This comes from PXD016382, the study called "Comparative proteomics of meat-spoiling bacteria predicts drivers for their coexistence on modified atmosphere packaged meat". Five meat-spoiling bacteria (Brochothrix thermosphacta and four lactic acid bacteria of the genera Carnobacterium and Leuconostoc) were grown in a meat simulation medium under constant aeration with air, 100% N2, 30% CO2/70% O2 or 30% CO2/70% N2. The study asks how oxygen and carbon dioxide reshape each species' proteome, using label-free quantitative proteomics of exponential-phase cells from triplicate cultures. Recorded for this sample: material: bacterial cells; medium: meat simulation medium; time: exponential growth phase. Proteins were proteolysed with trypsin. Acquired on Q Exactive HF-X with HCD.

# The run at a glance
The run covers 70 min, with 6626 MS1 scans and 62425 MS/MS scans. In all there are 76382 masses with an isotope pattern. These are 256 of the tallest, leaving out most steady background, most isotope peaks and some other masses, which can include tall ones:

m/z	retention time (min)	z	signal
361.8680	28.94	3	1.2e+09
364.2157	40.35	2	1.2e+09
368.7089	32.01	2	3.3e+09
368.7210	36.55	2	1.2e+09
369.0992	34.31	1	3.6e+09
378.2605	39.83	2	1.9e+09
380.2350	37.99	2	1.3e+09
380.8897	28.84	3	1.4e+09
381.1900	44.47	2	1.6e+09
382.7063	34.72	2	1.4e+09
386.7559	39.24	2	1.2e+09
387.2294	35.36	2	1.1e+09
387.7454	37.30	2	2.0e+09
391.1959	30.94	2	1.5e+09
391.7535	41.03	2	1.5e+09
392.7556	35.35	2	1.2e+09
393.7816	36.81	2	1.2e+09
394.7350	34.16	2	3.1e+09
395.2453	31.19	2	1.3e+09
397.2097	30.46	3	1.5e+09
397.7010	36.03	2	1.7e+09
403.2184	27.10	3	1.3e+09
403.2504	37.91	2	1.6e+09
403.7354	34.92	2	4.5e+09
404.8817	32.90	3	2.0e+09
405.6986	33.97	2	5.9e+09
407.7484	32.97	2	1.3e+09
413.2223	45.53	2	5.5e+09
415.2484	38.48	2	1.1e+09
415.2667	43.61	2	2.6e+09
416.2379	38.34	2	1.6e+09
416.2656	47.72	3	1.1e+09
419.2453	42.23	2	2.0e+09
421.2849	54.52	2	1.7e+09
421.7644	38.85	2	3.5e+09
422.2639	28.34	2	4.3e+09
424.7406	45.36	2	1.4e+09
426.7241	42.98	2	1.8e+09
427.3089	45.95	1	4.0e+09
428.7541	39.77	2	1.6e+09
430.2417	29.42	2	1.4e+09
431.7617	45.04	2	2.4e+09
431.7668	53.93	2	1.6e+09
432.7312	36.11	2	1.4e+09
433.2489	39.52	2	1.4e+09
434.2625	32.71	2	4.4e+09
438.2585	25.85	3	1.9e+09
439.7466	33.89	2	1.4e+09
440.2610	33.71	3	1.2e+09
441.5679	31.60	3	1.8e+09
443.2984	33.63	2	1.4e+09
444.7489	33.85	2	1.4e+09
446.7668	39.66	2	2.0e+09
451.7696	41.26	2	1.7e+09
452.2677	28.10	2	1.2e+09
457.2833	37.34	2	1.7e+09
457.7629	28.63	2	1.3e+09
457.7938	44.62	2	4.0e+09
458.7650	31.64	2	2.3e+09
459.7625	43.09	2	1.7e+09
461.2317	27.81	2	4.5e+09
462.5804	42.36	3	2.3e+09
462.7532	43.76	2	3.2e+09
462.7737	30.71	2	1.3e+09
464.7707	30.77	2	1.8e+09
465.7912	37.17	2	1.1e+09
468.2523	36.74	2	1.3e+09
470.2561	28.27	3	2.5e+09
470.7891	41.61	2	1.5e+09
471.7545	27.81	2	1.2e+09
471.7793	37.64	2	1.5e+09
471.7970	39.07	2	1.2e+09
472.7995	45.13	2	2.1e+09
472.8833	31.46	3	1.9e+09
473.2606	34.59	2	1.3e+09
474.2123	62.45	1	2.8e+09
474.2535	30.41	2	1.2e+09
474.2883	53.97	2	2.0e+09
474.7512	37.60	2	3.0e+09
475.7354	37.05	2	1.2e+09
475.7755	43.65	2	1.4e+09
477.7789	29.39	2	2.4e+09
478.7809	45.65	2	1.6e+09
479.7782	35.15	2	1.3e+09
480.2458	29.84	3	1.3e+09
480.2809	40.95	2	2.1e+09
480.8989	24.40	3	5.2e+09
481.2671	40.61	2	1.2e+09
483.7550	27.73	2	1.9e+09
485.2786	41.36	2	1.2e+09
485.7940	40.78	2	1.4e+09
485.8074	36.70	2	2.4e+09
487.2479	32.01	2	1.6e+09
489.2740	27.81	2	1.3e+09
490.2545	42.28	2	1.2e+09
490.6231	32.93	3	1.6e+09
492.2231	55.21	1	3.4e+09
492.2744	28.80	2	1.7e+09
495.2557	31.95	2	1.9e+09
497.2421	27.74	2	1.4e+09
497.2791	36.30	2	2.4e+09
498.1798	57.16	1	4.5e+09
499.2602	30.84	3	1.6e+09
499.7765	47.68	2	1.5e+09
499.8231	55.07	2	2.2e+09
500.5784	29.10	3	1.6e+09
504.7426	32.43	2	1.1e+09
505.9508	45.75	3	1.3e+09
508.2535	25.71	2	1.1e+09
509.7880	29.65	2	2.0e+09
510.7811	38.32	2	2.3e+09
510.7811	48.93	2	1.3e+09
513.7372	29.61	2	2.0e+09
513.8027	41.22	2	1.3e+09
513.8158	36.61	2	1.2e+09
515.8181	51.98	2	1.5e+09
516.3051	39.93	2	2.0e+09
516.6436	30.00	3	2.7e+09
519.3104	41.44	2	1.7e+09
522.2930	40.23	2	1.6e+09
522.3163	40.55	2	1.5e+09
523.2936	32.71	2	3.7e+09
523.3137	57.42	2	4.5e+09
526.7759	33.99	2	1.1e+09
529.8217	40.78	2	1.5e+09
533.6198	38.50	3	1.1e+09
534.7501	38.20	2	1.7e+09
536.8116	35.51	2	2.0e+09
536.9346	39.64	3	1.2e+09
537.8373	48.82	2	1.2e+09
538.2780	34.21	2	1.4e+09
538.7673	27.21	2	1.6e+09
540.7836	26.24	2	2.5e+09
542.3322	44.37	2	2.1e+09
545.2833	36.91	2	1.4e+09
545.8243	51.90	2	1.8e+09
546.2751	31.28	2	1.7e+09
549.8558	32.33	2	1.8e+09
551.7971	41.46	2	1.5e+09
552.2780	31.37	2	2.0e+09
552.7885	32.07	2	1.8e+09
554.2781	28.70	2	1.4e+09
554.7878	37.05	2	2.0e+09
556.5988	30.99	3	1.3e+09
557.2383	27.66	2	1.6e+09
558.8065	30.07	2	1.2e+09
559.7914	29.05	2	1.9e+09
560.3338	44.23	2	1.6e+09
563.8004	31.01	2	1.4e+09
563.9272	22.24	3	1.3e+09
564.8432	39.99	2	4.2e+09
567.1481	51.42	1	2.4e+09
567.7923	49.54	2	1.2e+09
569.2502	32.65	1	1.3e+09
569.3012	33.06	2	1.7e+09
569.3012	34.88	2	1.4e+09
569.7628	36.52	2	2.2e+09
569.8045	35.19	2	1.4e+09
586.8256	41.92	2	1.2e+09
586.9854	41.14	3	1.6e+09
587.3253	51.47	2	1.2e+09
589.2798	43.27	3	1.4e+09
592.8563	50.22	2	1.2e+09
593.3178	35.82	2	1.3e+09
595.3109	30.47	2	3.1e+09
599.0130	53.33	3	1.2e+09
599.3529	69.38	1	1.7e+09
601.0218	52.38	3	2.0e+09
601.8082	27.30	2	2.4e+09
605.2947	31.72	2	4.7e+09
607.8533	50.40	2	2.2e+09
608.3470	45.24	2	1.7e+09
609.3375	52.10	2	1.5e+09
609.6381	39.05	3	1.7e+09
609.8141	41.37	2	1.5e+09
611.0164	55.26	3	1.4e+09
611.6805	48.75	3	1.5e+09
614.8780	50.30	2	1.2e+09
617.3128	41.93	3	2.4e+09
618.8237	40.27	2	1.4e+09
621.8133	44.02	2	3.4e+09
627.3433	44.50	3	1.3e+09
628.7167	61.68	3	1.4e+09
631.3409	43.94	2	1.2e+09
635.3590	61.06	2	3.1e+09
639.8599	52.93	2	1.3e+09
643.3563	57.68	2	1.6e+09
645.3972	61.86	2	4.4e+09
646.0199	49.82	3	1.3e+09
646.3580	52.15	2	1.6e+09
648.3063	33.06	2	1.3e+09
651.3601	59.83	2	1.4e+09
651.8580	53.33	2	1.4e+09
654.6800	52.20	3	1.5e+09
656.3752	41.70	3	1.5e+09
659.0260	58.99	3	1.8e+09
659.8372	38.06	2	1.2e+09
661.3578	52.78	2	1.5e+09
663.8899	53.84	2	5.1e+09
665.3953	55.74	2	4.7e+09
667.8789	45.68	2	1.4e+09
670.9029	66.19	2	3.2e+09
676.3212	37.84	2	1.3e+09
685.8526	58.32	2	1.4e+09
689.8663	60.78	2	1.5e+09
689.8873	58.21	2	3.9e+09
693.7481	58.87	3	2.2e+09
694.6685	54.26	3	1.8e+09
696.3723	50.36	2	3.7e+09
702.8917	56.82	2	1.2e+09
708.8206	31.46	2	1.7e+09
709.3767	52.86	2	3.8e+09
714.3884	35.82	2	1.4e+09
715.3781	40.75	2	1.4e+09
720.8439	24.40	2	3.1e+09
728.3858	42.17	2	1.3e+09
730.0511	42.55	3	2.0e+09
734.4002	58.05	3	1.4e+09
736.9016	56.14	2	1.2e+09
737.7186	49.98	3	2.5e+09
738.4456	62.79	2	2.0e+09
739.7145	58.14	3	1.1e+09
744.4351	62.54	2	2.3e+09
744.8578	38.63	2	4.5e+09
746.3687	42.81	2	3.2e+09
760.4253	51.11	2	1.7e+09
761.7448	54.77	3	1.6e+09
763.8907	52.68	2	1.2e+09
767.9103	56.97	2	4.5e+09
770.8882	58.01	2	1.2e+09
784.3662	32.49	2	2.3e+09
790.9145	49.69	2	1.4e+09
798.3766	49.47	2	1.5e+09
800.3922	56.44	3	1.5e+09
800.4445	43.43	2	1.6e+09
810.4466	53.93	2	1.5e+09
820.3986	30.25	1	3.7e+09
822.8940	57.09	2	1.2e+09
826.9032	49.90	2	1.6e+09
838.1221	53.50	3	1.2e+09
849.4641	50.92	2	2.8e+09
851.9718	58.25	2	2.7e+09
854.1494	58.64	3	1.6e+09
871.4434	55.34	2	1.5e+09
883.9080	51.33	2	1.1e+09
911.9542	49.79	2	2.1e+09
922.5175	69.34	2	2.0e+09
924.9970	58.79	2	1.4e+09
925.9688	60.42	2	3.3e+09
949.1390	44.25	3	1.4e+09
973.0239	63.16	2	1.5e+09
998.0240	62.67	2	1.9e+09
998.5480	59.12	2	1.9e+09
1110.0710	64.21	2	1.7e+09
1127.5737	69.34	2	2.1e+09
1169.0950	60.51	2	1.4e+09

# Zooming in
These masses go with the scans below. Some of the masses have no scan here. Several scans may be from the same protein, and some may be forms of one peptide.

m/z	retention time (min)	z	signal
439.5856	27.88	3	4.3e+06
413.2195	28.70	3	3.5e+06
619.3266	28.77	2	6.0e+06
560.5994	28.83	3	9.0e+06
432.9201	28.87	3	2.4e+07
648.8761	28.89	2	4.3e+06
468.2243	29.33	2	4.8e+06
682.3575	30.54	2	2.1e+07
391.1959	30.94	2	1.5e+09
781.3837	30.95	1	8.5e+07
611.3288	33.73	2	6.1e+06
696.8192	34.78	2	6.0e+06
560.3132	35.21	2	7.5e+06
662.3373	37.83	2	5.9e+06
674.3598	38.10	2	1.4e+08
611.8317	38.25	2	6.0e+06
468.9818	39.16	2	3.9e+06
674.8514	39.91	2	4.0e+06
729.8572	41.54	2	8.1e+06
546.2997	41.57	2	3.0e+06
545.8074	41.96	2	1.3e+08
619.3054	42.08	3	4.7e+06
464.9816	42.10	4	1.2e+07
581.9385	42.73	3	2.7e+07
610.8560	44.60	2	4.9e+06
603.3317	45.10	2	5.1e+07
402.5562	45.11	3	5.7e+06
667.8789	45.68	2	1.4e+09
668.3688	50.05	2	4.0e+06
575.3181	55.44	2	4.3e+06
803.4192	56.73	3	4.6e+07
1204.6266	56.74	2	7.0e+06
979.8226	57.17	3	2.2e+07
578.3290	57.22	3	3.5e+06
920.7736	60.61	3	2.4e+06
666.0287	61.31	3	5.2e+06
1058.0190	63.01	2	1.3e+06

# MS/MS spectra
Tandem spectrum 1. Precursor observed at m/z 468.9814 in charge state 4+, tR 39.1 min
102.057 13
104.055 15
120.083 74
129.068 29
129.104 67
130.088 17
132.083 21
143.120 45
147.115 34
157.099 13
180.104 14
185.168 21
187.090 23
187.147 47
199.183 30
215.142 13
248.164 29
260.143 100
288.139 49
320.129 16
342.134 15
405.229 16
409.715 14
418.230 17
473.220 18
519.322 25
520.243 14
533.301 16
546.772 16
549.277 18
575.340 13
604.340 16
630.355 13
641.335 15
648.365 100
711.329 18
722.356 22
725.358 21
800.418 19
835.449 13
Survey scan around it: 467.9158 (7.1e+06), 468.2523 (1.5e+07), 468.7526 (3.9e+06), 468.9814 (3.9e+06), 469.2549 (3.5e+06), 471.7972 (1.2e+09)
Best candidate: IM[Oxidation]DKFEPEDFAEEKK at M+1 (prob. 0.50)
Peak labels: 147.12 -> y1, 533.30 -> y4, 604.34 -> y5, 546.77 -> y9^2, 130.09 -> y1-NH3, 104.06 -> immonium M, 120.08 -> immonium F

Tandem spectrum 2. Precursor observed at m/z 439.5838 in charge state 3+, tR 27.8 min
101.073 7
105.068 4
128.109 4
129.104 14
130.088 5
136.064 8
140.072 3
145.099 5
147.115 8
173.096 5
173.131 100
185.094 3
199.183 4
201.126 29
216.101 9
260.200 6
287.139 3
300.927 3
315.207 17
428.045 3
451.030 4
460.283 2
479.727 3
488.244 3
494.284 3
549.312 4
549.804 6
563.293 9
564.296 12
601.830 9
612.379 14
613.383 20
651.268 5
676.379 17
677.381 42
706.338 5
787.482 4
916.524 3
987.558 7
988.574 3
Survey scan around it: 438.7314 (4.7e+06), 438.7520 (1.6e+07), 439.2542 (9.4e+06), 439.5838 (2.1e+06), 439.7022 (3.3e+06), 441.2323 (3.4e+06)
Best candidate: ISQAEAQKAELK at M+1 (prob. 0.99)
Peak labels: 147.12 -> y1, 260.20 -> y2, 460.28 -> y4, 787.48 -> y7, 916.52 -> y8, 987.56 -> y9, 494.28 -> y9^2, 601.83 -> y11^2, 201.13 -> b2, 129.10 -> y1-H2O, 130.09 -> y1-NH3, 549.31 -> y10-H2O^2, 549.80 -> y10-NH3^2, 173.13 -> a2, 216.10 -> internal-SQ, 287.14 -> internal-SQA, 101.07 -> immonium Q

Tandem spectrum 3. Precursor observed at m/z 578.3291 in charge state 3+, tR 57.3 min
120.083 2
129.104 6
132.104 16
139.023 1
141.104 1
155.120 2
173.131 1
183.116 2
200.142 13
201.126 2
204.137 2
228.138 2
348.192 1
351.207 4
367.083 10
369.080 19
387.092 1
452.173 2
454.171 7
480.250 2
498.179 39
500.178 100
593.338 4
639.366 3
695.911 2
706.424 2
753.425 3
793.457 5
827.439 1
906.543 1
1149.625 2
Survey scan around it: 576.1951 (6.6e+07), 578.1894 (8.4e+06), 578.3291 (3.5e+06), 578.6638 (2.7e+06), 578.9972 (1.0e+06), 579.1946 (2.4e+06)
Best candidate: NIDIKDQISILEFGK (prob. 0.99)
Peak labels: 204.14 -> y2, 351.21 -> y3, 480.25 -> y4, 593.34 -> y5, 706.42 -> y6, 793.46 -> y7, 906.54 -> y8, 1149.63 -> y10, 639.37 -> y11^2, 695.91 -> y12^2, 753.43 -> y13^2, 228.14 -> b2, 827.44 -> b7, 129.10 -> y1-H2O, 200.14 -> a2, 120.08 -> immonium F

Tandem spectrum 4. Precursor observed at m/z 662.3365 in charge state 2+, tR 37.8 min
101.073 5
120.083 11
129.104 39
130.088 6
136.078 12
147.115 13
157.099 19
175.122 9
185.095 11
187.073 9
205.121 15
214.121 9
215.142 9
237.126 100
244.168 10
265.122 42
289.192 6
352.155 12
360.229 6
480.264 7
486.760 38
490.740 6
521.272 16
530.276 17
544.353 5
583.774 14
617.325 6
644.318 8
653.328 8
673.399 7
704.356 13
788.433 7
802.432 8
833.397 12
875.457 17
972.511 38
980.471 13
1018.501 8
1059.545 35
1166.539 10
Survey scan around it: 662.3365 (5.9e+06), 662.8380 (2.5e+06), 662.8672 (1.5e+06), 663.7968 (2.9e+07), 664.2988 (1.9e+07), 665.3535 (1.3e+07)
Best candidate: no peptide assigned

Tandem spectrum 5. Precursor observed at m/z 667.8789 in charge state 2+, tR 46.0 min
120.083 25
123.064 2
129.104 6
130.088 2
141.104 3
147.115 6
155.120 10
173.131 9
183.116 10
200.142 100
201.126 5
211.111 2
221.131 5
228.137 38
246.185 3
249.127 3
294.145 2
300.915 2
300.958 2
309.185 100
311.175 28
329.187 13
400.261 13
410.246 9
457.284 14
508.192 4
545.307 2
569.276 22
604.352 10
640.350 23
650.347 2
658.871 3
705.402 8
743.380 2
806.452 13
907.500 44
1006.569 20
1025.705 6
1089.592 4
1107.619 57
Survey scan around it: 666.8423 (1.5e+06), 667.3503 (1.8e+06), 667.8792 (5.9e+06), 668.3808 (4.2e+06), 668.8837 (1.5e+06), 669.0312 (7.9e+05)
Best candidate: NITVTTTFGPGVK (prob. 0.99)
Peak labels: 147.12 -> y1, 246.19 -> y2, 400.26 -> y4, 457.28 -> y5, 604.35 -> y6, 705.40 -> y7, 806.45 -> y8, 907.50 -> y9, 1006.57 -> y10, 1107.62 -> y11, 228.14 -> b2, 329.19 -> b3, 129.10 -> y1-H2O, 130.09 -> y1-NH3, 545.31 -> y11-H2O^2, 211.11 -> b2-NH3, 311.18 -> b3-H2O, 410.25 -> b4-H2O, 200.14 -> a2, 658.87 -> precursor-H2O^2, 173.13 -> internal-TV-CO, 183.12 -> internal-TV-H2O, 201.13 -> internal-TV, 221.13 -> internal-TF-CO, 249.13 -> internal-TF, 120.08 -> immonium F

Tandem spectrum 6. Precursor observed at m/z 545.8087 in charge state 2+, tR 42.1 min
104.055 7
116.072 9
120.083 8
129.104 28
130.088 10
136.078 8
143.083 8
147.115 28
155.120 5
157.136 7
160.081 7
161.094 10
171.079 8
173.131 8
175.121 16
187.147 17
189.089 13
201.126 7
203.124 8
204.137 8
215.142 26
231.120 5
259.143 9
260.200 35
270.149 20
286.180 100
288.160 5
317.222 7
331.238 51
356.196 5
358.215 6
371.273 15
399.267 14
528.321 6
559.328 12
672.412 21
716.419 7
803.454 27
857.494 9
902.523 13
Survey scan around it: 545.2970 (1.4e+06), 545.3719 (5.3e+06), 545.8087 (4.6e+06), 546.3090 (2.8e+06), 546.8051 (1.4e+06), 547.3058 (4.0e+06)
Best candidate: STVMLNQLGK (prob. 0.99)
Peak labels: 147.12 -> y1, 204.14 -> y2, 317.22 -> y3, 559.33 -> y5, 672.41 -> y6, 803.45 -> y7, 902.52 -> y8, 189.09 -> b2, 288.16 -> b3, 129.10 -> y1-H2O, 130.09 -> y1-NH3, 171.08 -> b2-H2O, 270.15 -> b3-H2O, 161.09 -> a2, 356.20 -> internal-LNQ, 104.06 -> immonium M

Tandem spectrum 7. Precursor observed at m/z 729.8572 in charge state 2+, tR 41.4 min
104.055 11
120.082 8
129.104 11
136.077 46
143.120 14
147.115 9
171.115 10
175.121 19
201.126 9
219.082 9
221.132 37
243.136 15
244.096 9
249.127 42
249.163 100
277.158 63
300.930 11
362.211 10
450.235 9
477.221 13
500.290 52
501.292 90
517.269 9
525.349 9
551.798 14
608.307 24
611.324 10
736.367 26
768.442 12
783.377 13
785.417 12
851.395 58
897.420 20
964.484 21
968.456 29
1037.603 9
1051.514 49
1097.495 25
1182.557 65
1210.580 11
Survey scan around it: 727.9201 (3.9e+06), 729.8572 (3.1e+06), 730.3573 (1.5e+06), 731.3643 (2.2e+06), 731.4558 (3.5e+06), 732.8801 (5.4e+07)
Best candidate: YIMSIDQGTTSSR (prob. 0.99)
Peak labels: 175.12 -> y1, 450.24 -> y4, 736.37 -> y7, 964.48 -> y9, 1051.51 -> y10, 1182.56 -> y11, 277.16 -> b2, 851.40 -> b7, 477.22 -> b4-H2O, 249.16 -> a2, 201.13 -> internal-SI, 219.08 -> internal-MS, 244.10 -> internal-DQ, 104.06 -> immonium M, 136.08 -> immonium Y

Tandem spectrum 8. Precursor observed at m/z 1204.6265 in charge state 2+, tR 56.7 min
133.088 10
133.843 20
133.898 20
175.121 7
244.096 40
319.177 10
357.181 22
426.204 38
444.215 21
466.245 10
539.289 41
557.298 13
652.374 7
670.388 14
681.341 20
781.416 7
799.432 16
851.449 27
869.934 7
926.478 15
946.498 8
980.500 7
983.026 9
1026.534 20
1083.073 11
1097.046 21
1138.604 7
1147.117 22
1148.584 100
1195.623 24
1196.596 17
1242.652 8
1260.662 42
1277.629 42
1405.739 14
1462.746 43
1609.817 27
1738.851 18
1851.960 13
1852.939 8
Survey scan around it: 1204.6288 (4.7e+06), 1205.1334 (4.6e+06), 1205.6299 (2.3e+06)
Best candidate: DQISILEFGKEPAEGISQFSGR (prob. 0.99)
Peak labels: 175.12 -> y1, 319.18 -> y3, 466.25 -> y4, 681.34 -> y6, 851.45 -> y8, 980.50 -> y9, 1148.58 -> y11, 1277.63 -> y12, 1405.74 -> y13, 1462.75 -> y14, 1609.82 -> y15, 1738.85 -> y16, 869.93 -> y16^2, 1851.96 -> y17, 926.48 -> y17^2, 983.03 -> y18^2, 1026.53 -> y19^2, 1083.07 -> y20^2, 1147.12 -> y21^2, 244.10 -> b2, 357.18 -> b3, 444.22 -> b4, 557.30 -> b5, 670.39 -> b6, 799.43 -> b7, 946.50 -> b8, 1260.66 -> b11, 1138.60 -> y21-NH3^2, 426.20 -> b4-H2O, 539.29 -> b5-H2O, 652.37 -> b6-H2O, 781.42 -> b7-H2O, 1242.65 -> b11-H2O, 1195.62 -> precursor-H2O^2

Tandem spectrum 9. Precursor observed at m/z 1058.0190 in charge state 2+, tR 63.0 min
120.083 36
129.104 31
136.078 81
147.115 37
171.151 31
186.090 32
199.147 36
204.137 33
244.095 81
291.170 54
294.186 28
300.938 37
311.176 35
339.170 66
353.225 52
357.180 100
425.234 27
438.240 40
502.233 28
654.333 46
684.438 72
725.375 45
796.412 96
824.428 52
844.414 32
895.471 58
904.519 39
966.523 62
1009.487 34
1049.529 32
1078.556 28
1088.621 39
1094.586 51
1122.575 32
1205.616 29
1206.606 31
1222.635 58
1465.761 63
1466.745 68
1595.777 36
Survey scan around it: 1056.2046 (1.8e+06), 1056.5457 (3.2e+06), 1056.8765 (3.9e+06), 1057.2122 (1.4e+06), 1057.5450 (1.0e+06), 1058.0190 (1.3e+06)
Best candidate: ENLYEGWQQAVAATQMFK at M+1 (prob. 0.98)
Peak labels: 147.12 -> y1, 294.19 -> y2, 425.23 -> y3, 654.33 -> y5, 725.38 -> y6, 796.41 -> y7, 895.47 -> y8, 966.52 -> y9, 1094.59 -> y10, 1222.64 -> y11, 1465.76 -> y13, 244.10 -> b2, 357.18 -> b3, 129.10 -> y1-H2O, 1205.62 -> y11-NH3, 339.17 -> b3-H2O, 502.23 -> b4-H2O, 120.08 -> immonium F, 136.08 -> immonium Y

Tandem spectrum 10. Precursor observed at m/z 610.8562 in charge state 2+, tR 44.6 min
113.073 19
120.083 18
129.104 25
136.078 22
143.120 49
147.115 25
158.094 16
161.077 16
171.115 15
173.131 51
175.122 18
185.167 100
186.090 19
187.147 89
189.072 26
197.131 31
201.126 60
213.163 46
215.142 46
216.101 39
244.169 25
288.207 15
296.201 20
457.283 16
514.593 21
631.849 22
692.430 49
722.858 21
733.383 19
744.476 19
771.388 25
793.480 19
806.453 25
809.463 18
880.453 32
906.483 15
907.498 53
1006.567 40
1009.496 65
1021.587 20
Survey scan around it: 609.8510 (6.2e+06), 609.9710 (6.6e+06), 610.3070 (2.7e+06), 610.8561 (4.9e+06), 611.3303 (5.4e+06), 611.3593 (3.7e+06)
Against scan 5, the neutral mass is about 114.05 Da lighter. The peaks in common include that scan's y1, y5, y8, y9 and y10. Moved by the same mass: that scan's b3 to 215.14 (b2 here).
Best candidate: ITVTTTFGPGVK (prob. 0.90)
Peak labels: 147.12 -> y1, 457.28 -> y5, 806.45 -> y8, 907.50 -> y9, 1006.57 -> y10, 215.14 -> b2, 129.10 -> y1-H2O, 197.13 -> b2-H2O, 296.20 -> b3-H2O, 187.15 -> a2, 120.08 -> immonium F

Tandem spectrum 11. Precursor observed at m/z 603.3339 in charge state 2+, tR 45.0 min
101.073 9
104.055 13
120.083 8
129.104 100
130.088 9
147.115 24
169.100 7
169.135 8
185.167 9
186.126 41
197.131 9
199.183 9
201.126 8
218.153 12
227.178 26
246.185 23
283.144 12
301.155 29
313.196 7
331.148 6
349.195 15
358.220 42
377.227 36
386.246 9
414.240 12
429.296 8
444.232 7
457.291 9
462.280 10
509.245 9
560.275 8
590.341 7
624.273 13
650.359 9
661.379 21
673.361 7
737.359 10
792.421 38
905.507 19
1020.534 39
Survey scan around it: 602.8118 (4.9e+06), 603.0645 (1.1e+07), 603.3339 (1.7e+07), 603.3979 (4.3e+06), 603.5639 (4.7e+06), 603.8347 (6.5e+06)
Best candidate: GKDIMAQIMAK (prob. 0.99)
Peak labels: 147.12 -> y1, 218.15 -> y2, 349.20 -> y3, 462.28 -> y4, 590.34 -> y5, 661.38 -> y6, 792.42 -> y7, 905.51 -> y8, 1020.53 -> y9, 186.13 -> b2, 301.16 -> b3, 414.24 -> b4, 129.10 -> y1-H2O, 130.09 -> y1-NH3, 201.13 -> y2-NH3, 169.10 -> b2-NH3, 283.14 -> b3-H2O, 386.25 -> a4, 331.15 -> internal-MAQ, 444.23 -> internal-IMAQ, 101.07 -> immonium Q, 104.06 -> immonium M

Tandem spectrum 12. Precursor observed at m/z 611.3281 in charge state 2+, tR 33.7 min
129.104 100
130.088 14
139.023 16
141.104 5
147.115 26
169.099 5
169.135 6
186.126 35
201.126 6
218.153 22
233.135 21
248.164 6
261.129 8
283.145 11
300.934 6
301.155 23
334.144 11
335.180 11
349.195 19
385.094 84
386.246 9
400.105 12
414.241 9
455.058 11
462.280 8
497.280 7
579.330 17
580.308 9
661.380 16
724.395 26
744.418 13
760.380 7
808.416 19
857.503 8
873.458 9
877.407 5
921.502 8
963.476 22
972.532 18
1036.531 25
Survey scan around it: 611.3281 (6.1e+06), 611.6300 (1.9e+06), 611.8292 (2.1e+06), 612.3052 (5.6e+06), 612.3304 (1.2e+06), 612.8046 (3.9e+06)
Against scan 11, the neutral mass is about 15.99 Da heavier. Shared peaks include that scan's b2, b3, b4, y1, y2, y3, y4 and y6. Moved by the same mass: that scan's y7 to 808.42, y8 to 921.50, y9 to 1036.53.
Best candidate: GKDIM[Oxidation]AQIMAK (prob. 0.99)
Peak labels: 147.12 -> y1, 218.15 -> y2, 349.20 -> y3, 462.28 -> y4, 661.38 -> y6, 808.42 -> y7, 921.50 -> y8, 1036.53 -> y9, 186.13 -> b2, 301.16 -> b3, 414.24 -> b4, 760.38 -> b7, 873.46 -> b8, 129.10 -> y1-H2O, 130.09 -> y1-NH3, 201.13 -> y2-NH3, 744.42 -> y7-CH4SO, 857.50 -> y8-CH4SO, 972.53 -> y9-CH4SO, 169.10 -> b2-NH3, 283.15 -> b3-H2O, 497.28 -> b5-CH4SO, 386.25 -> a4, 579.33 -> precursor-CH4SO^2

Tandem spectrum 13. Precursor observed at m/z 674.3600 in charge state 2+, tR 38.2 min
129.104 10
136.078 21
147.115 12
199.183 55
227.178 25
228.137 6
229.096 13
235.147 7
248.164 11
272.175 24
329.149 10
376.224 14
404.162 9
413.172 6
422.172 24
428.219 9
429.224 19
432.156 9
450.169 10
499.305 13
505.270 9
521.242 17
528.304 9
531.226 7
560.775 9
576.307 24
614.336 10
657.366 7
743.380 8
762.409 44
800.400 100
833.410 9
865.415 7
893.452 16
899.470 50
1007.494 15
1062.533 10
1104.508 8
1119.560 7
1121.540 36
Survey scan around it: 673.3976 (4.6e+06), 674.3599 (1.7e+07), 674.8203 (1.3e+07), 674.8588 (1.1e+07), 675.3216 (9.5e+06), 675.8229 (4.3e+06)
Best candidate: ILNNMSVAETQK (prob. 0.99)
Peak labels: 147.12 -> y1, 376.22 -> y3, 505.27 -> y4, 576.31 -> y5, 762.41 -> y7, 893.45 -> y8, 1007.49 -> y9, 1121.54 -> y10, 227.18 -> b2, 129.10 -> y1-H2O, 657.37 -> y6-H2O, 1104.51 -> y10-NH3, 199.18 -> a2

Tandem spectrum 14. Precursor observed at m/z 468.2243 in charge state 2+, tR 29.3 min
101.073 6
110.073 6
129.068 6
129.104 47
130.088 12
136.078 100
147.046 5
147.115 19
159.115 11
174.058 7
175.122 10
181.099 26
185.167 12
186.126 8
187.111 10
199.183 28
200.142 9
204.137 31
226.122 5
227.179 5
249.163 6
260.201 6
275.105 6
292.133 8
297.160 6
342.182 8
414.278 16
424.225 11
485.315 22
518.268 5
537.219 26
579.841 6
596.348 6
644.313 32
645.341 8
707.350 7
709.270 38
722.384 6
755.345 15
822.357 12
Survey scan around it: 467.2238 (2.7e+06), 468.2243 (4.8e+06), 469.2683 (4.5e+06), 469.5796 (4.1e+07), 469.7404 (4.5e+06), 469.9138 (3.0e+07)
Best candidate: YQGYGYGK (prob. 0.99)
Peak labels: 147.12 -> y1, 204.14 -> y2, 424.23 -> y4, 644.31 -> y6, 292.13 -> b2, 129.10 -> y1-H2O, 130.09 -> y1-NH3, 186.13 -> y2-H2O, 187.11 -> y2-NH3, 755.35 -> y7-NH3, 275.11 -> b2-NH3, 101.07 -> immonium Q, 136.08 -> immonium Y

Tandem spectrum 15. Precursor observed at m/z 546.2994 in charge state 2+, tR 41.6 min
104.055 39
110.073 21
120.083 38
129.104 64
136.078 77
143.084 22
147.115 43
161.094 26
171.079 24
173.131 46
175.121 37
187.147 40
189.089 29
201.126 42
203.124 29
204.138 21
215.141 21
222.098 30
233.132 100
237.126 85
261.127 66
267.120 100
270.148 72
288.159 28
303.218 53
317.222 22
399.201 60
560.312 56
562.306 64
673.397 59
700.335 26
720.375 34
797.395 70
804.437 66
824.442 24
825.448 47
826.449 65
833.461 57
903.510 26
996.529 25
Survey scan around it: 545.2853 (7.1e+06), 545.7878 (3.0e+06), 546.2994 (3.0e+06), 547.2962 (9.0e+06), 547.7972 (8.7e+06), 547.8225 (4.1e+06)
Relative to scan 6, the neutral mass is about 0.98 Da heavier. Recurring here: scan 6's b2, b3, y1, y2 and y3. Shifted by that mass: that scan's y5 to 560.31, y6 to 673.40, y7 to 804.44, y8 to 903.51.
Best candidate: STVMLN[Deamidated]QLGK (prob. 0.80); alternatively STVMLNQ[Deamidated]LGK (prob. 0.20)
The peaks do not settle the modification site.
Peak labels (first sequence): 147.12 -> y1, 204.14 -> y2, 317.22 -> y3, 560.31 -> y5, 673.40 -> y6, 804.44 -> y7, 903.51 -> y8, 189.09 -> b2, 288.16 -> b3, 129.10 -> y1-H2O, 171.08 -> b2-H2O, 270.15 -> b3-H2O, 161.09 -> a2, 104.06 -> immonium M

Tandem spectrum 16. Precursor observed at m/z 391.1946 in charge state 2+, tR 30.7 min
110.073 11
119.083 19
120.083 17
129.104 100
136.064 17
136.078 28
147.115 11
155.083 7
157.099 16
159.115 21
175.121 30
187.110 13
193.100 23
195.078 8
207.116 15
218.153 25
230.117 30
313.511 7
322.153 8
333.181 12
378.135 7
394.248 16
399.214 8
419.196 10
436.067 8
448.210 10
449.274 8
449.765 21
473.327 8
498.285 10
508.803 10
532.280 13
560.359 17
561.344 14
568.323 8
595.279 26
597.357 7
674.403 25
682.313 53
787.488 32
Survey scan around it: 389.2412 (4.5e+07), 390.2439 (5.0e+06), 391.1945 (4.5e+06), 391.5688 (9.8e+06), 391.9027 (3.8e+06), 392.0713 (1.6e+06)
Best candidate: VSFDDAK (prob. 0.99)
Peak labels: 147.12 -> y1, 218.15 -> y2, 333.18 -> y3, 448.21 -> y4, 595.28 -> y5, 682.31 -> y6, 187.11 -> b2, 129.10 -> y1-H2O, 159.12 -> a2, 378.14 -> internal-FDD, 120.08 -> immonium F

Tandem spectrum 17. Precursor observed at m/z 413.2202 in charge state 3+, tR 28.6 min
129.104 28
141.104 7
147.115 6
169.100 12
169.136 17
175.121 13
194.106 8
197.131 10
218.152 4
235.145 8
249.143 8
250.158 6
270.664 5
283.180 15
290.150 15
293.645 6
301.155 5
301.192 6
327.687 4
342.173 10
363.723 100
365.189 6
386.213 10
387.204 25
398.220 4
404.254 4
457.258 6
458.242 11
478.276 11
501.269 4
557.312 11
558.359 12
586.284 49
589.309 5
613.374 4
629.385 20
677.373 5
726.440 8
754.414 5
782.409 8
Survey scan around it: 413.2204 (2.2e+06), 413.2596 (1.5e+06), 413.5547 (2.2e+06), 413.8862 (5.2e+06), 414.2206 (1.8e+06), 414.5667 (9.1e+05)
Relative to scan 12, this peptide measures about 16.00 Da heavier. Recurring here: scan 12's b3, y1 and y2. Shifted by that mass: scan 12's y3 to 365.19, y4 to 478.28, y6 to 677.37.
Best candidate: GKDIM[Oxidation]AQIM[Oxidation]AK (prob. 0.90)
Peak labels: 147.12 -> y1, 218.15 -> y2, 365.19 -> y3, 478.28 -> y4, 677.37 -> y6, 301.16 -> b3, 129.10 -> y1-H2O, 301.19 -> y3-CH4SO, 589.31 -> y5-NH3, 613.37 -> y6-CH4SO, 169.10 -> b2-NH3

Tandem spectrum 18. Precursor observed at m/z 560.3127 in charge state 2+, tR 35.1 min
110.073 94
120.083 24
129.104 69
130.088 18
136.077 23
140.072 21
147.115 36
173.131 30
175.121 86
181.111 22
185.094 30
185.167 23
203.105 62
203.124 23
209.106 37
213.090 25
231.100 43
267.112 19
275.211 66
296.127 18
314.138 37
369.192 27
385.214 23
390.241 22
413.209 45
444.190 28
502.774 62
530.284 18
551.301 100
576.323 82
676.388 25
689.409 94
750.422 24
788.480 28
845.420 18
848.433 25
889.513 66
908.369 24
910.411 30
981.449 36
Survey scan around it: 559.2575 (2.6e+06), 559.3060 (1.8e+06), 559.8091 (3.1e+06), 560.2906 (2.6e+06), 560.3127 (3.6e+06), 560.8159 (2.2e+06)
Best candidate: ETTVIWDKK (prob. 0.99)
Peak labels: 147.12 -> y1, 275.21 -> y2, 390.24 -> y3, 576.32 -> y4, 689.41 -> y5, 788.48 -> y6, 889.51 -> y7, 231.10 -> b2, 845.42 -> b7, 129.10 -> y1-H2O, 130.09 -> y1-NH3, 213.09 -> b2-H2O, 314.14 -> b3-H2O, 413.21 -> b4-H2O, 203.11 -> a2, 551.30 -> precursor-H2O^2

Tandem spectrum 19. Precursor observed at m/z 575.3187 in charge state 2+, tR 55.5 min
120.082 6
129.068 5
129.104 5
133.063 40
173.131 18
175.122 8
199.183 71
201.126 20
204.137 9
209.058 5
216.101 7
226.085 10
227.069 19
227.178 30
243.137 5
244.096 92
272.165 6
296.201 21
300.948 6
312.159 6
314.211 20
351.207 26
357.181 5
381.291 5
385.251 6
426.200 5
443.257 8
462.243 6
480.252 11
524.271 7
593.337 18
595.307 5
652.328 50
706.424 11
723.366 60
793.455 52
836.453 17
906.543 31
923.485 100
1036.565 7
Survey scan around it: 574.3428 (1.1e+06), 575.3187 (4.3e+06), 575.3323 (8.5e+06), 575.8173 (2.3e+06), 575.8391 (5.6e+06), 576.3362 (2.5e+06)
Relative to scan 3, this peptide measures about 583.34 Da lighter. Shared peaks include that scan's y2, y3, y4, y5, y6, y7 and y8. Shifted by that mass: scan 3's b7 to 244.10 (b2 here).
Best candidate: DQISILEFGK (prob. 0.99)
Peak labels: 204.14 -> y2, 351.21 -> y3, 480.25 -> y4, 593.34 -> y5, 706.42 -> y6, 793.46 -> y7, 906.54 -> y8, 244.10 -> b2, 357.18 -> b3, 129.10 -> y1-H2O, 462.24 -> y4-H2O, 226.09 -> b2-H2O, 227.07 -> b2-NH3, 426.20 -> b4-H2O, 216.10 -> a2, 443.26 -> internal-SILE, 120.08 -> immonium F
Looks chimeric with: LLSLAGAYWR (2+), giving 175.12 -> y1, 227.18 -> b2, 314.21 -> b3, 524.27 -> y3, 595.31 -> y4, 652.33 -> y5, 723.37 -> y6, 836.45 -> y7, 923.49 -> y8, 1036.57 -> y9

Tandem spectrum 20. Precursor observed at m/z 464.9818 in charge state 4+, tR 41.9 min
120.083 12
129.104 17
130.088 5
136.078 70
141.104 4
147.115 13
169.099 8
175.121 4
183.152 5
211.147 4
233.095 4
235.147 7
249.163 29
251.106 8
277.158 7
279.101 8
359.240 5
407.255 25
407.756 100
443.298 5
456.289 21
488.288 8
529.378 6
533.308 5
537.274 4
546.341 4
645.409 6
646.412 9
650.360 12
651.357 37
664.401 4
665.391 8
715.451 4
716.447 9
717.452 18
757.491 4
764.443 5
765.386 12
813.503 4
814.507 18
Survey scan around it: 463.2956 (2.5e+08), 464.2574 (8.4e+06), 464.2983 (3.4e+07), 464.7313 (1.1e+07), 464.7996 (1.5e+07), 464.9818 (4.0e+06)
Best candidate: unknown

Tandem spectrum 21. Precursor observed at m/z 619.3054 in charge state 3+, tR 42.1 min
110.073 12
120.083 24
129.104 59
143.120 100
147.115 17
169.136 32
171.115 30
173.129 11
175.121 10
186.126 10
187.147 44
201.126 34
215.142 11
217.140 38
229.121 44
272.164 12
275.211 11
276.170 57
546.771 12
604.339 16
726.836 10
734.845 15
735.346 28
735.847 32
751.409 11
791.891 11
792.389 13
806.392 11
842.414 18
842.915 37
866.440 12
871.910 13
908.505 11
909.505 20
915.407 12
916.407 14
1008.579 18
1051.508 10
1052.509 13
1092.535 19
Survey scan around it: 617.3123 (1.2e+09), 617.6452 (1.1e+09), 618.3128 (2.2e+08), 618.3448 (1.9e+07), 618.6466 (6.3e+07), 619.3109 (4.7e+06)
Best candidate: IMDKFEPEDFAEEKK (prob. 0.99)
Peak labels: 147.12 -> y1, 275.21 -> y2, 604.34 -> y5, 751.41 -> y6, 866.44 -> y7, 1092.54 -> y9, 546.77 -> y9^2, 806.39 -> y13^2, 871.91 -> y14^2, 726.84 -> b12^2, 129.10 -> y1-H2O, 217.14 -> a2, 120.08 -> immonium F

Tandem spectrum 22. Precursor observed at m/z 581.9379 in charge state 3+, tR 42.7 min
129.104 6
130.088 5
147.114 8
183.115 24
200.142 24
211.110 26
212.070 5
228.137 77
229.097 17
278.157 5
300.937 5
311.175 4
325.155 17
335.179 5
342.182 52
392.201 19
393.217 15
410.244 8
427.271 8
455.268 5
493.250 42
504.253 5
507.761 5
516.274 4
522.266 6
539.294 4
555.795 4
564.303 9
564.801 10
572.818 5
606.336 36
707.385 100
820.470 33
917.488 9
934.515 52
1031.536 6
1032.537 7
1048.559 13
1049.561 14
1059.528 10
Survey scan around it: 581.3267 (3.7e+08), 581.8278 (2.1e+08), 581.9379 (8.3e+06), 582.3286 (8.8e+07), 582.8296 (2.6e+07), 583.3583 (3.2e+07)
Best candidate: IM[Oxidation]DKFEPEDFAEEK (prob. 0.60)
Peak labels: 147.11 -> y1, 504.25 -> b4, 129.10 -> y1-H2O, 130.09 -> y1-NH3

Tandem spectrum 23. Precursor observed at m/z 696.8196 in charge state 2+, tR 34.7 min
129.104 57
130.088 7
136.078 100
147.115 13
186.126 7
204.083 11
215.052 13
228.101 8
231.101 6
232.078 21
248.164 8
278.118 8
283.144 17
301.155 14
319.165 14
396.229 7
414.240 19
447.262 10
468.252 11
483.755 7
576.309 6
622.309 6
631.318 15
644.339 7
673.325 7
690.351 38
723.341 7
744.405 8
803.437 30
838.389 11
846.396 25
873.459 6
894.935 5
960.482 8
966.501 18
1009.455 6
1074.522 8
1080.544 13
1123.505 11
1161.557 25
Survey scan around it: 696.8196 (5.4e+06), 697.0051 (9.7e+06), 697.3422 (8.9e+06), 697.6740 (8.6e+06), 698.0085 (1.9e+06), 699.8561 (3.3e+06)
Best candidate: AC[Carbamidomethyl]SNSEIYGYTK (prob. 0.99)
Peak labels: 147.12 -> y1, 248.16 -> y2, 468.25 -> y4, 631.32 -> y5, 744.41 -> y6, 960.48 -> y8, 1074.52 -> y9, 1161.56 -> y10, 232.08 -> b2, 129.10 -> y1-H2O, 130.09 -> y1-NH3, 204.08 -> a2, 136.08 -> immonium Y
Looks chimeric with: DGKITESDYNYINEKGDK (3+), giving 301.16 -> b3, 319.17 -> y3, 414.24 -> b4, 447.26 -> y4, 576.31 -> y5, 644.34 -> b6, 690.35 -> y6, 803.44 -> y7, 846.40 -> b8, 966.50 -> y8, 1009.46 -> b9, 1080.54 -> y9, 1123.51 -> b10

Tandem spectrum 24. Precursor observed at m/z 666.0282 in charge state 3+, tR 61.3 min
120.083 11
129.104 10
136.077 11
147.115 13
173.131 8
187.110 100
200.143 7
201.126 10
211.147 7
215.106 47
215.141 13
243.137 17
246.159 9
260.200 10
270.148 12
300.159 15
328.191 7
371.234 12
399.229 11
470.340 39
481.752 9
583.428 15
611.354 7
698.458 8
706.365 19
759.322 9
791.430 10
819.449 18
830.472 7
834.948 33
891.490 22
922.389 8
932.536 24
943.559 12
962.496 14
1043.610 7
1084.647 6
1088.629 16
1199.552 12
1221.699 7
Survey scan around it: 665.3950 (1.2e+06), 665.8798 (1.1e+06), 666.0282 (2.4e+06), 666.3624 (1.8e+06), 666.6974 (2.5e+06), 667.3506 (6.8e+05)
Best candidate: DVISTMQHDTGIDIPLLK (prob. 0.99)
Peak labels: 147.12 -> y1, 260.20 -> y2, 470.34 -> y4, 583.43 -> y5, 698.46 -> y6, 1084.65 -> y10, 1221.70 -> y11, 611.35 -> y11^2, 791.43 -> y14^2, 834.95 -> y15^2, 891.49 -> y16^2, 215.11 -> b2, 328.19 -> b3, 129.10 -> y1-H2O, 187.11 -> a2, 173.13 -> internal-IS-CO, 201.13 -> internal-IS, 211.15 -> internal-IP
Looks chimeric with: IEGVLLTMLDAR (2+), giving 243.14 -> b2, 246.16 -> y2, 300.16 -> b3, 399.23 -> b4, 706.37 -> y6, 819.45 -> y7, 932.54 -> y8, 1088.63 -> y10

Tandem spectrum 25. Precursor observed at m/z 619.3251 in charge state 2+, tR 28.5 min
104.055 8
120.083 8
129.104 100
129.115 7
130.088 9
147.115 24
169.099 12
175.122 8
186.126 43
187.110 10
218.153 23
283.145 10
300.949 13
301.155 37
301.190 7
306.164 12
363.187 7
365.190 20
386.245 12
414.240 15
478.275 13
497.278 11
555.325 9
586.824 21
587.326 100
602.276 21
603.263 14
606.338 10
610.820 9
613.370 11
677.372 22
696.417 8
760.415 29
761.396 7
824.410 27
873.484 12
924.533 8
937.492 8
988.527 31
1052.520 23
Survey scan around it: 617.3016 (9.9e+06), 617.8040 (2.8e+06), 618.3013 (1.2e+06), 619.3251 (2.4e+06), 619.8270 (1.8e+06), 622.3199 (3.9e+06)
Same neutral mass as scan 17, at another charge and at about the same time. Shared peaks include scan 17's b3, y1, y2, y3, y4 and y6.
Best candidate: GKDIM[Oxidation]AQIM[Oxidation]AK (prob. 0.99)
Peak labels: 147.12 -> y1, 218.15 -> y2, 365.19 -> y3, 478.28 -> y4, 606.34 -> y5, 677.37 -> y6, 824.41 -> y7, 937.49 -> y8, 1052.52 -> y9, 186.13 -> b2, 301.16 -> b3, 414.24 -> b4, 129.10 -> y1-H2O, 130.09 -> y1-NH3, 301.19 -> y3-CH4SO, 760.42 -> y7-CH4SO, 988.53 -> y9-CH4SO, 169.10 -> b2-NH3, 283.15 -> b3-H2O, 497.28 -> b5-CH4SO, 386.25 -> a4, 587.33 -> precursor-CH4SO^2, 610.82 -> precursor-NH3^2, 104.06 -> immonium M

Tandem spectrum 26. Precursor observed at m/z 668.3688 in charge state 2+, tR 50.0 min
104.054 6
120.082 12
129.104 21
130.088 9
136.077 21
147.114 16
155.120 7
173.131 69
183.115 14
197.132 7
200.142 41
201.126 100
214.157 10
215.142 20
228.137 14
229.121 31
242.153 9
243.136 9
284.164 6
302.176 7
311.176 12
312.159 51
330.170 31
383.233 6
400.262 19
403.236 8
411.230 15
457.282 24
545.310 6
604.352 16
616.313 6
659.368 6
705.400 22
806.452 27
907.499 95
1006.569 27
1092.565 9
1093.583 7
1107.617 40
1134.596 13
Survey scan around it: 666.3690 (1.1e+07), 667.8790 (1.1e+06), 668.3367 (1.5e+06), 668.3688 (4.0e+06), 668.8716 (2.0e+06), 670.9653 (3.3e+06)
Against scan 5, this peptide measures about 0.98 Da heavier. Recurring here: that scan's y4, y5, y6, y7, y8, y9, y10 and y11. Shifted by that mass: that scan's b2 to 229.12, b3 to 330.17.
Best candidate: N[Deamidated]ITVTTTFGPGVK (prob. 0.98)
Peak labels: 147.11 -> y1, 400.26 -> y4, 457.28 -> y5, 604.35 -> y6, 705.40 -> y7, 806.45 -> y8, 907.50 -> y9, 1006.57 -> y10, 1107.62 -> y11, 229.12 -> b2, 330.17 -> b3, 129.10 -> y1-H2O, 130.09 -> y1-NH3, 383.23 -> y4-NH3, 545.31 -> y11-H2O^2, 312.16 -> b3-H2O, 411.23 -> b4-H2O, 201.13 -> a2, 302.18 -> a3, 659.37 -> precursor-H2O^2, 197.13 -> internal-IT-H2O, 215.14 -> internal-IT, 311.18 -> internal-GPGV, 120.08 -> immonium F

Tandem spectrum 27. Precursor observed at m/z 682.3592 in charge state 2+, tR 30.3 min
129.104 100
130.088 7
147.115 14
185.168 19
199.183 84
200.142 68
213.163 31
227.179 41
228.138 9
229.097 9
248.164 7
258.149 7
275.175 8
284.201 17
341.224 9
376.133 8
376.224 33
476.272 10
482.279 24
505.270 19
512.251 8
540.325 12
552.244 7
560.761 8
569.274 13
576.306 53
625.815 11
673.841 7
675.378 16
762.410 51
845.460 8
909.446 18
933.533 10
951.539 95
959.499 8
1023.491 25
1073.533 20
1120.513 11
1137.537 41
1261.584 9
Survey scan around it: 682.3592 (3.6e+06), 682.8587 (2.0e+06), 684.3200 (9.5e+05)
Relative to scan 13, this peptide measures about 16.00 Da heavier. Shared peaks include that scan's b2, y1, y3, y4, y5 and y7. Moved by the same mass: scan 13's y8 to 909.45, y9 to 1023.49, y10 to 1137.54.
Best candidate: ILNNM[Oxidation]SVAETQK (prob. 0.99)
Peak labels: 147.12 -> y1, 275.18 -> y2, 376.22 -> y3, 505.27 -> y4, 576.31 -> y5, 675.38 -> y6, 762.41 -> y7, 909.45 -> y8, 1023.49 -> y9, 512.25 -> y9^2, 1137.54 -> y10, 569.27 -> y10^2, 625.82 -> y11^2, 227.18 -> b2, 341.22 -> b3, 129.10 -> y1-H2O, 130.09 -> y1-NH3, 258.15 -> y2-NH3, 959.50 -> y9-CH4SO, 1073.53 -> y10-CH4SO, 1120.51 -> y10-NH3, 560.76 -> y10-NH3^2, 199.18 -> a2, 673.84 -> precursor-NH3^2, 200.14 -> internal-LN-CO, 228.14 -> internal-LN, 229.10 -> internal-NN, 376.13 -> internal-NNM[Oxidation]

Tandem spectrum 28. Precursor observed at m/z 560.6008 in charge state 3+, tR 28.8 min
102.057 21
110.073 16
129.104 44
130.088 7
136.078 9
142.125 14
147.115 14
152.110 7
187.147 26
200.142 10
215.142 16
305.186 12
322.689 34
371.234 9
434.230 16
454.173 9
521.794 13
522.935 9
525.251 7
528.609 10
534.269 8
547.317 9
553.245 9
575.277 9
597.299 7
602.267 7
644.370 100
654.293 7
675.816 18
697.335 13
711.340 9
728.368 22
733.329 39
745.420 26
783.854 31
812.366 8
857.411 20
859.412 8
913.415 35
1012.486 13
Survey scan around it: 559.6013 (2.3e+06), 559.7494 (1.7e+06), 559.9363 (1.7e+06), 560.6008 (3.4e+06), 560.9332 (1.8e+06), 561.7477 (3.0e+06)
Best candidate: LTDGGSHVTDYSNASR (prob. 0.99)
Peak labels: 534.27 -> y5, 697.34 -> y6, 812.37 -> y7, 913.42 -> y8, 1012.49 -> y9, 575.28 -> y10^2, 675.82 -> y13^2, 733.33 -> y14^2, 783.85 -> y15^2, 215.14 -> b2, 187.15 -> a2, 110.07 -> immonium H, 136.08 -> immonium Y

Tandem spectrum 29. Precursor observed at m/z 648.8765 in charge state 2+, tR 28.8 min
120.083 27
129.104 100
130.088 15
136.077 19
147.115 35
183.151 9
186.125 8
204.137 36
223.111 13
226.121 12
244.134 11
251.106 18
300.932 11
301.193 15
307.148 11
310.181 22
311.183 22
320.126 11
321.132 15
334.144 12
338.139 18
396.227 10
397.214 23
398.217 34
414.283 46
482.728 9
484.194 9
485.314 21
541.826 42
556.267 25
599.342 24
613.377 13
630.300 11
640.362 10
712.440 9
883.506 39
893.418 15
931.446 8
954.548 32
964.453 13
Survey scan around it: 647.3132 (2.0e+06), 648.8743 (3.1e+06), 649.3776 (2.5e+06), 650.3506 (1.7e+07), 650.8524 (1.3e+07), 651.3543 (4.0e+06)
Best candidate: VDKAGNVQAPIGK (prob. 0.99)
Peak labels: 147.12 -> y1, 204.14 -> y2, 485.31 -> y5, 613.38 -> y6, 712.44 -> y7, 883.51 -> y9, 954.55 -> y10, 541.83 -> y11^2, 599.34 -> y12^2, 129.10 -> y1-H2O, 130.09 -> y1-NH3, 186.13 -> y2-H2O, 396.23 -> b4-H2O, 397.21 -> b4-NH3, 640.36 -> precursor-NH3^2

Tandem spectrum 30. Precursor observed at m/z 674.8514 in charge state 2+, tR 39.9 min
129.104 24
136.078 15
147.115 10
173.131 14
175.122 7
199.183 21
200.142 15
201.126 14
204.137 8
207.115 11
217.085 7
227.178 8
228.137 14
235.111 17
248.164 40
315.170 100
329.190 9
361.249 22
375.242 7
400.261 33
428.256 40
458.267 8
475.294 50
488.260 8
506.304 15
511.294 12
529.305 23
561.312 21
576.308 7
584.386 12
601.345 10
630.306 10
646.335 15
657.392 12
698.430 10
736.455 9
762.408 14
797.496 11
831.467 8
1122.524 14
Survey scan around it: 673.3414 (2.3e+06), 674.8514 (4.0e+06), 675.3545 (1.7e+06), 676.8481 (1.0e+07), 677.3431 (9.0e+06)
Against scan 13, the neutral mass is about 0.98 Da heavier. Shared peaks include that scan's b2, y1, y5 and y7. Shifted by that mass: scan 13's y10 to 1122.52.
Best candidate: ILN[Deamidated]NMSVAETQK (prob. 0.50); alternatively ILNN[Deamidated]MSVAETQK (prob. 0.25)
The peaks do not settle the modification site.
Peak labels (first sequence): 147.12 -> y1, 576.31 -> y5, 762.41 -> y7, 1122.52 -> y10, 227.18 -> b2, 129.10 -> y1-H2O, 329.19 -> y6-H2O^2, 199.18 -> a2

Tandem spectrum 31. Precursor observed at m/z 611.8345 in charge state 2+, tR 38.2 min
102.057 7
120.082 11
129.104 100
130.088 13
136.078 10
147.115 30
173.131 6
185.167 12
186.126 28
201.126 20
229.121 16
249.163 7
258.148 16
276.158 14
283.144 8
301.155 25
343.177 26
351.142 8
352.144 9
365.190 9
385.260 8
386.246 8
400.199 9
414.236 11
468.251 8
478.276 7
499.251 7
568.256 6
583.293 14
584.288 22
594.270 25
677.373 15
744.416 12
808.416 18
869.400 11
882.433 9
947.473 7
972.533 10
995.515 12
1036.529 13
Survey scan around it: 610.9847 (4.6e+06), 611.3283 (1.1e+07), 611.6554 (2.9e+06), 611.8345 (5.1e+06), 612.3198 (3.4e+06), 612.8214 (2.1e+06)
Best candidate: GKDIMAQIM[Oxidation]AK at M+1 (prob. 0.99)
Peak labels: 147.12 -> y1, 365.19 -> y3, 478.28 -> y4, 677.37 -> y6, 808.42 -> y7, 1036.53 -> y9, 186.13 -> b2, 301.16 -> b3, 414.24 -> b4, 129.10 -> y1-H2O, 130.09 -> y1-NH3, 201.13 -> y2-NH3, 744.42 -> y7-CH4SO, 972.53 -> y9-CH4SO, 283.14 -> b3-H2O, 386.25 -> a4

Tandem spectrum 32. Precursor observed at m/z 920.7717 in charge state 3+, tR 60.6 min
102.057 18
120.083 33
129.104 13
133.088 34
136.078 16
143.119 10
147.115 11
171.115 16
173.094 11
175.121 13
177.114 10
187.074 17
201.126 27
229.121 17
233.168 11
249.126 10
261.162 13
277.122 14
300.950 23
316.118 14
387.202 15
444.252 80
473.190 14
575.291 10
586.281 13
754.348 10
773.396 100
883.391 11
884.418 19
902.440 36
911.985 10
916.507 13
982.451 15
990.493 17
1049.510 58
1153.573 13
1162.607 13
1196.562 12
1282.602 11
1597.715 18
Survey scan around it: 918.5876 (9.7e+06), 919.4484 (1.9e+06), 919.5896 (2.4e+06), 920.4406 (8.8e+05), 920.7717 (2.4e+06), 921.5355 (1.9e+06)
Best candidate: DLDELKEFYEEGEIFEPTMPAEK at M+1 (prob. 0.99)
Peak labels: 147.12 -> y1, 444.25 -> y4, 575.29 -> y5, 773.40 -> y7, 387.20 -> y7^2, 902.44 -> y8, 1049.51 -> y9, 1162.61 -> y10, 229.12 -> b2, 473.19 -> b4, 586.28 -> b5, 990.49 -> b8, 1282.60 -> b10, 1597.72 -> b13, 129.10 -> y1-H2O, 884.42 -> y8-H2O, 201.13 -> a2, 187.07 -> internal-EG, 233.17 -> internal-IF-CO, 249.13 -> internal-EF-CO, 261.16 -> internal-IF, 277.12 -> internal-EF, 316.12 -> internal-EEG, 102.06 -> immonium E, 120.08 -> immonium F, 136.08 -> immonium Y

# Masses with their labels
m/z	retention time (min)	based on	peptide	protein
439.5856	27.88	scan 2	ISQAEAQKAELK at M+1	Toxic anion resistance protein (A0AAW9JS43)
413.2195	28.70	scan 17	GKDIM[Oxidation]AQIM[Oxidation]AK	Toxic anion resistance protein (A0AAW9JS43)
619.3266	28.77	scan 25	GKDIM[Oxidation]AQIM[Oxidation]AK	Toxic anion resistance protein (A0AAW9JS43)
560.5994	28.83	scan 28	LTDGGSHVTDYSNASR	glpK
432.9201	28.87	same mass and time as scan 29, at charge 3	VDKAGNVQAPIGK	rplA
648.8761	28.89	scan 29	VDKAGNVQAPIGK	rplA
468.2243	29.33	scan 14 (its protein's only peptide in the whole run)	YQGYGYGK	GNAT family N-acetyltransferase (A0AAW9K0U3) (rests on one peptide)
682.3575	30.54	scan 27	ILNNM[Oxidation]SVAETQK	Toxic anion resistance protein (A0AAW9JS43)
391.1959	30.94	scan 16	VSFDDAK	rplA
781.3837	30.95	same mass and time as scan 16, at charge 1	VSFDDAK	rplA
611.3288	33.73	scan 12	GKDIM[Oxidation]AQIMAK	Toxic anion resistance protein (A0AAW9JS43)
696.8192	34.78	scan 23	AC[Carbamidomethyl]SNSEIYGYTK	glpK
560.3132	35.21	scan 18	ETTVIWDKK	glpK
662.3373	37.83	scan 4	unassigned	-
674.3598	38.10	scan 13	ILNNMSVAETQK	Toxic anion resistance protein (A0AAW9JS43)
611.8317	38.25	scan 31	GKDIMAQIM[Oxidation]AK at M+1	Toxic anion resistance protein (A0AAW9JS43)
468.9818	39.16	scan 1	IM[Oxidation]DKFEPEDFAEEKK at M+1 (uncertain)	Toxic anion resistance protein (A0AAW9JS43), if the peptide is right
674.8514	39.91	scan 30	ILN[Deamidated]NMSVAETQK (uncertain)	Toxic anion resistance protein (A0AAW9JS43), if the peptide is right
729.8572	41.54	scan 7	YIMSIDQGTTSSR	glpK
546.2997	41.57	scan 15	STVMLN[Deamidated]QLGK (site uncertain)	Toxic anion resistance protein (A0AAW9JS43)
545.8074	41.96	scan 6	STVMLNQLGK	Toxic anion resistance protein (A0AAW9JS43)
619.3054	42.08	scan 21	IMDKFEPEDFAEEKK	Toxic anion resistance protein (A0AAW9JS43)
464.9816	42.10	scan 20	unassigned	-
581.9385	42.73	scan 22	IM[Oxidation]DKFEPEDFAEEK (uncertain)	Toxic anion resistance protein (A0AAW9JS43), if the peptide is right
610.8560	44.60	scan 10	ITVTTTFGPGVK	rplA
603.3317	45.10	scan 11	GKDIMAQIMAK	Toxic anion resistance protein (A0AAW9JS43)
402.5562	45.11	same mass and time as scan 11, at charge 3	GKDIMAQIMAK	Toxic anion resistance protein (A0AAW9JS43)
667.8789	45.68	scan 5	NITVTTTFGPGVK	rplA
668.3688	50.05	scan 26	N[Deamidated]ITVTTTFGPGVK	rplA
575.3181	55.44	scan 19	DQISILEFGK	Toxic anion resistance protein (A0AAW9JS43)
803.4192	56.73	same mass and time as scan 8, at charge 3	DQISILEFGKEPAEGISQFSGR	Toxic anion resistance protein (A0AAW9JS43)
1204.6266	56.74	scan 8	DQISILEFGKEPAEGISQFSGR	Toxic anion resistance protein (A0AAW9JS43)
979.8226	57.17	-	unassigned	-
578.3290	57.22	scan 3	NIDIKDQISILEFGK	Toxic anion resistance protein (A0AAW9JS43)
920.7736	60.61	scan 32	DLDELKEFYEEGEIFEPTMPAEK at M+1	glpK
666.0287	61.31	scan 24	DVISTMQHDTGIDIPLLK	glpK
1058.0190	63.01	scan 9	ENLYEGWQQAVAATQMFK at M+1	glpK

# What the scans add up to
- Scans 2, 3, 6, 8, 11, 12, 13, 15, 17, 19, 21, 25, 27 and 31: 8 peptides of Toxic anion resistance protein (RAK27_13155, A0AAW9JS43). These scans cover residues 21-32, 43-106 and 116-126 of its 367 residues. Scans 1, 22 and 30 may belong here too.
- Scans 5, 10, 16, 26 and 29: 4 peptides of Large ribosomal subunit protein uL1 (rplA, A0AAW9JXZ9). These scans cover residues 165-184 and 211-223 of its 229 residues.
- Scans 7, 9, 18, 23, 24, 28 and 32: 7 peptides of Glycerol kinase (glpK, A0AAW9JWY8). These scans cover residues 6-18, 85-93, 174-189, 218-229, 391-408, 457-479 and 481-498 of its 502 residues.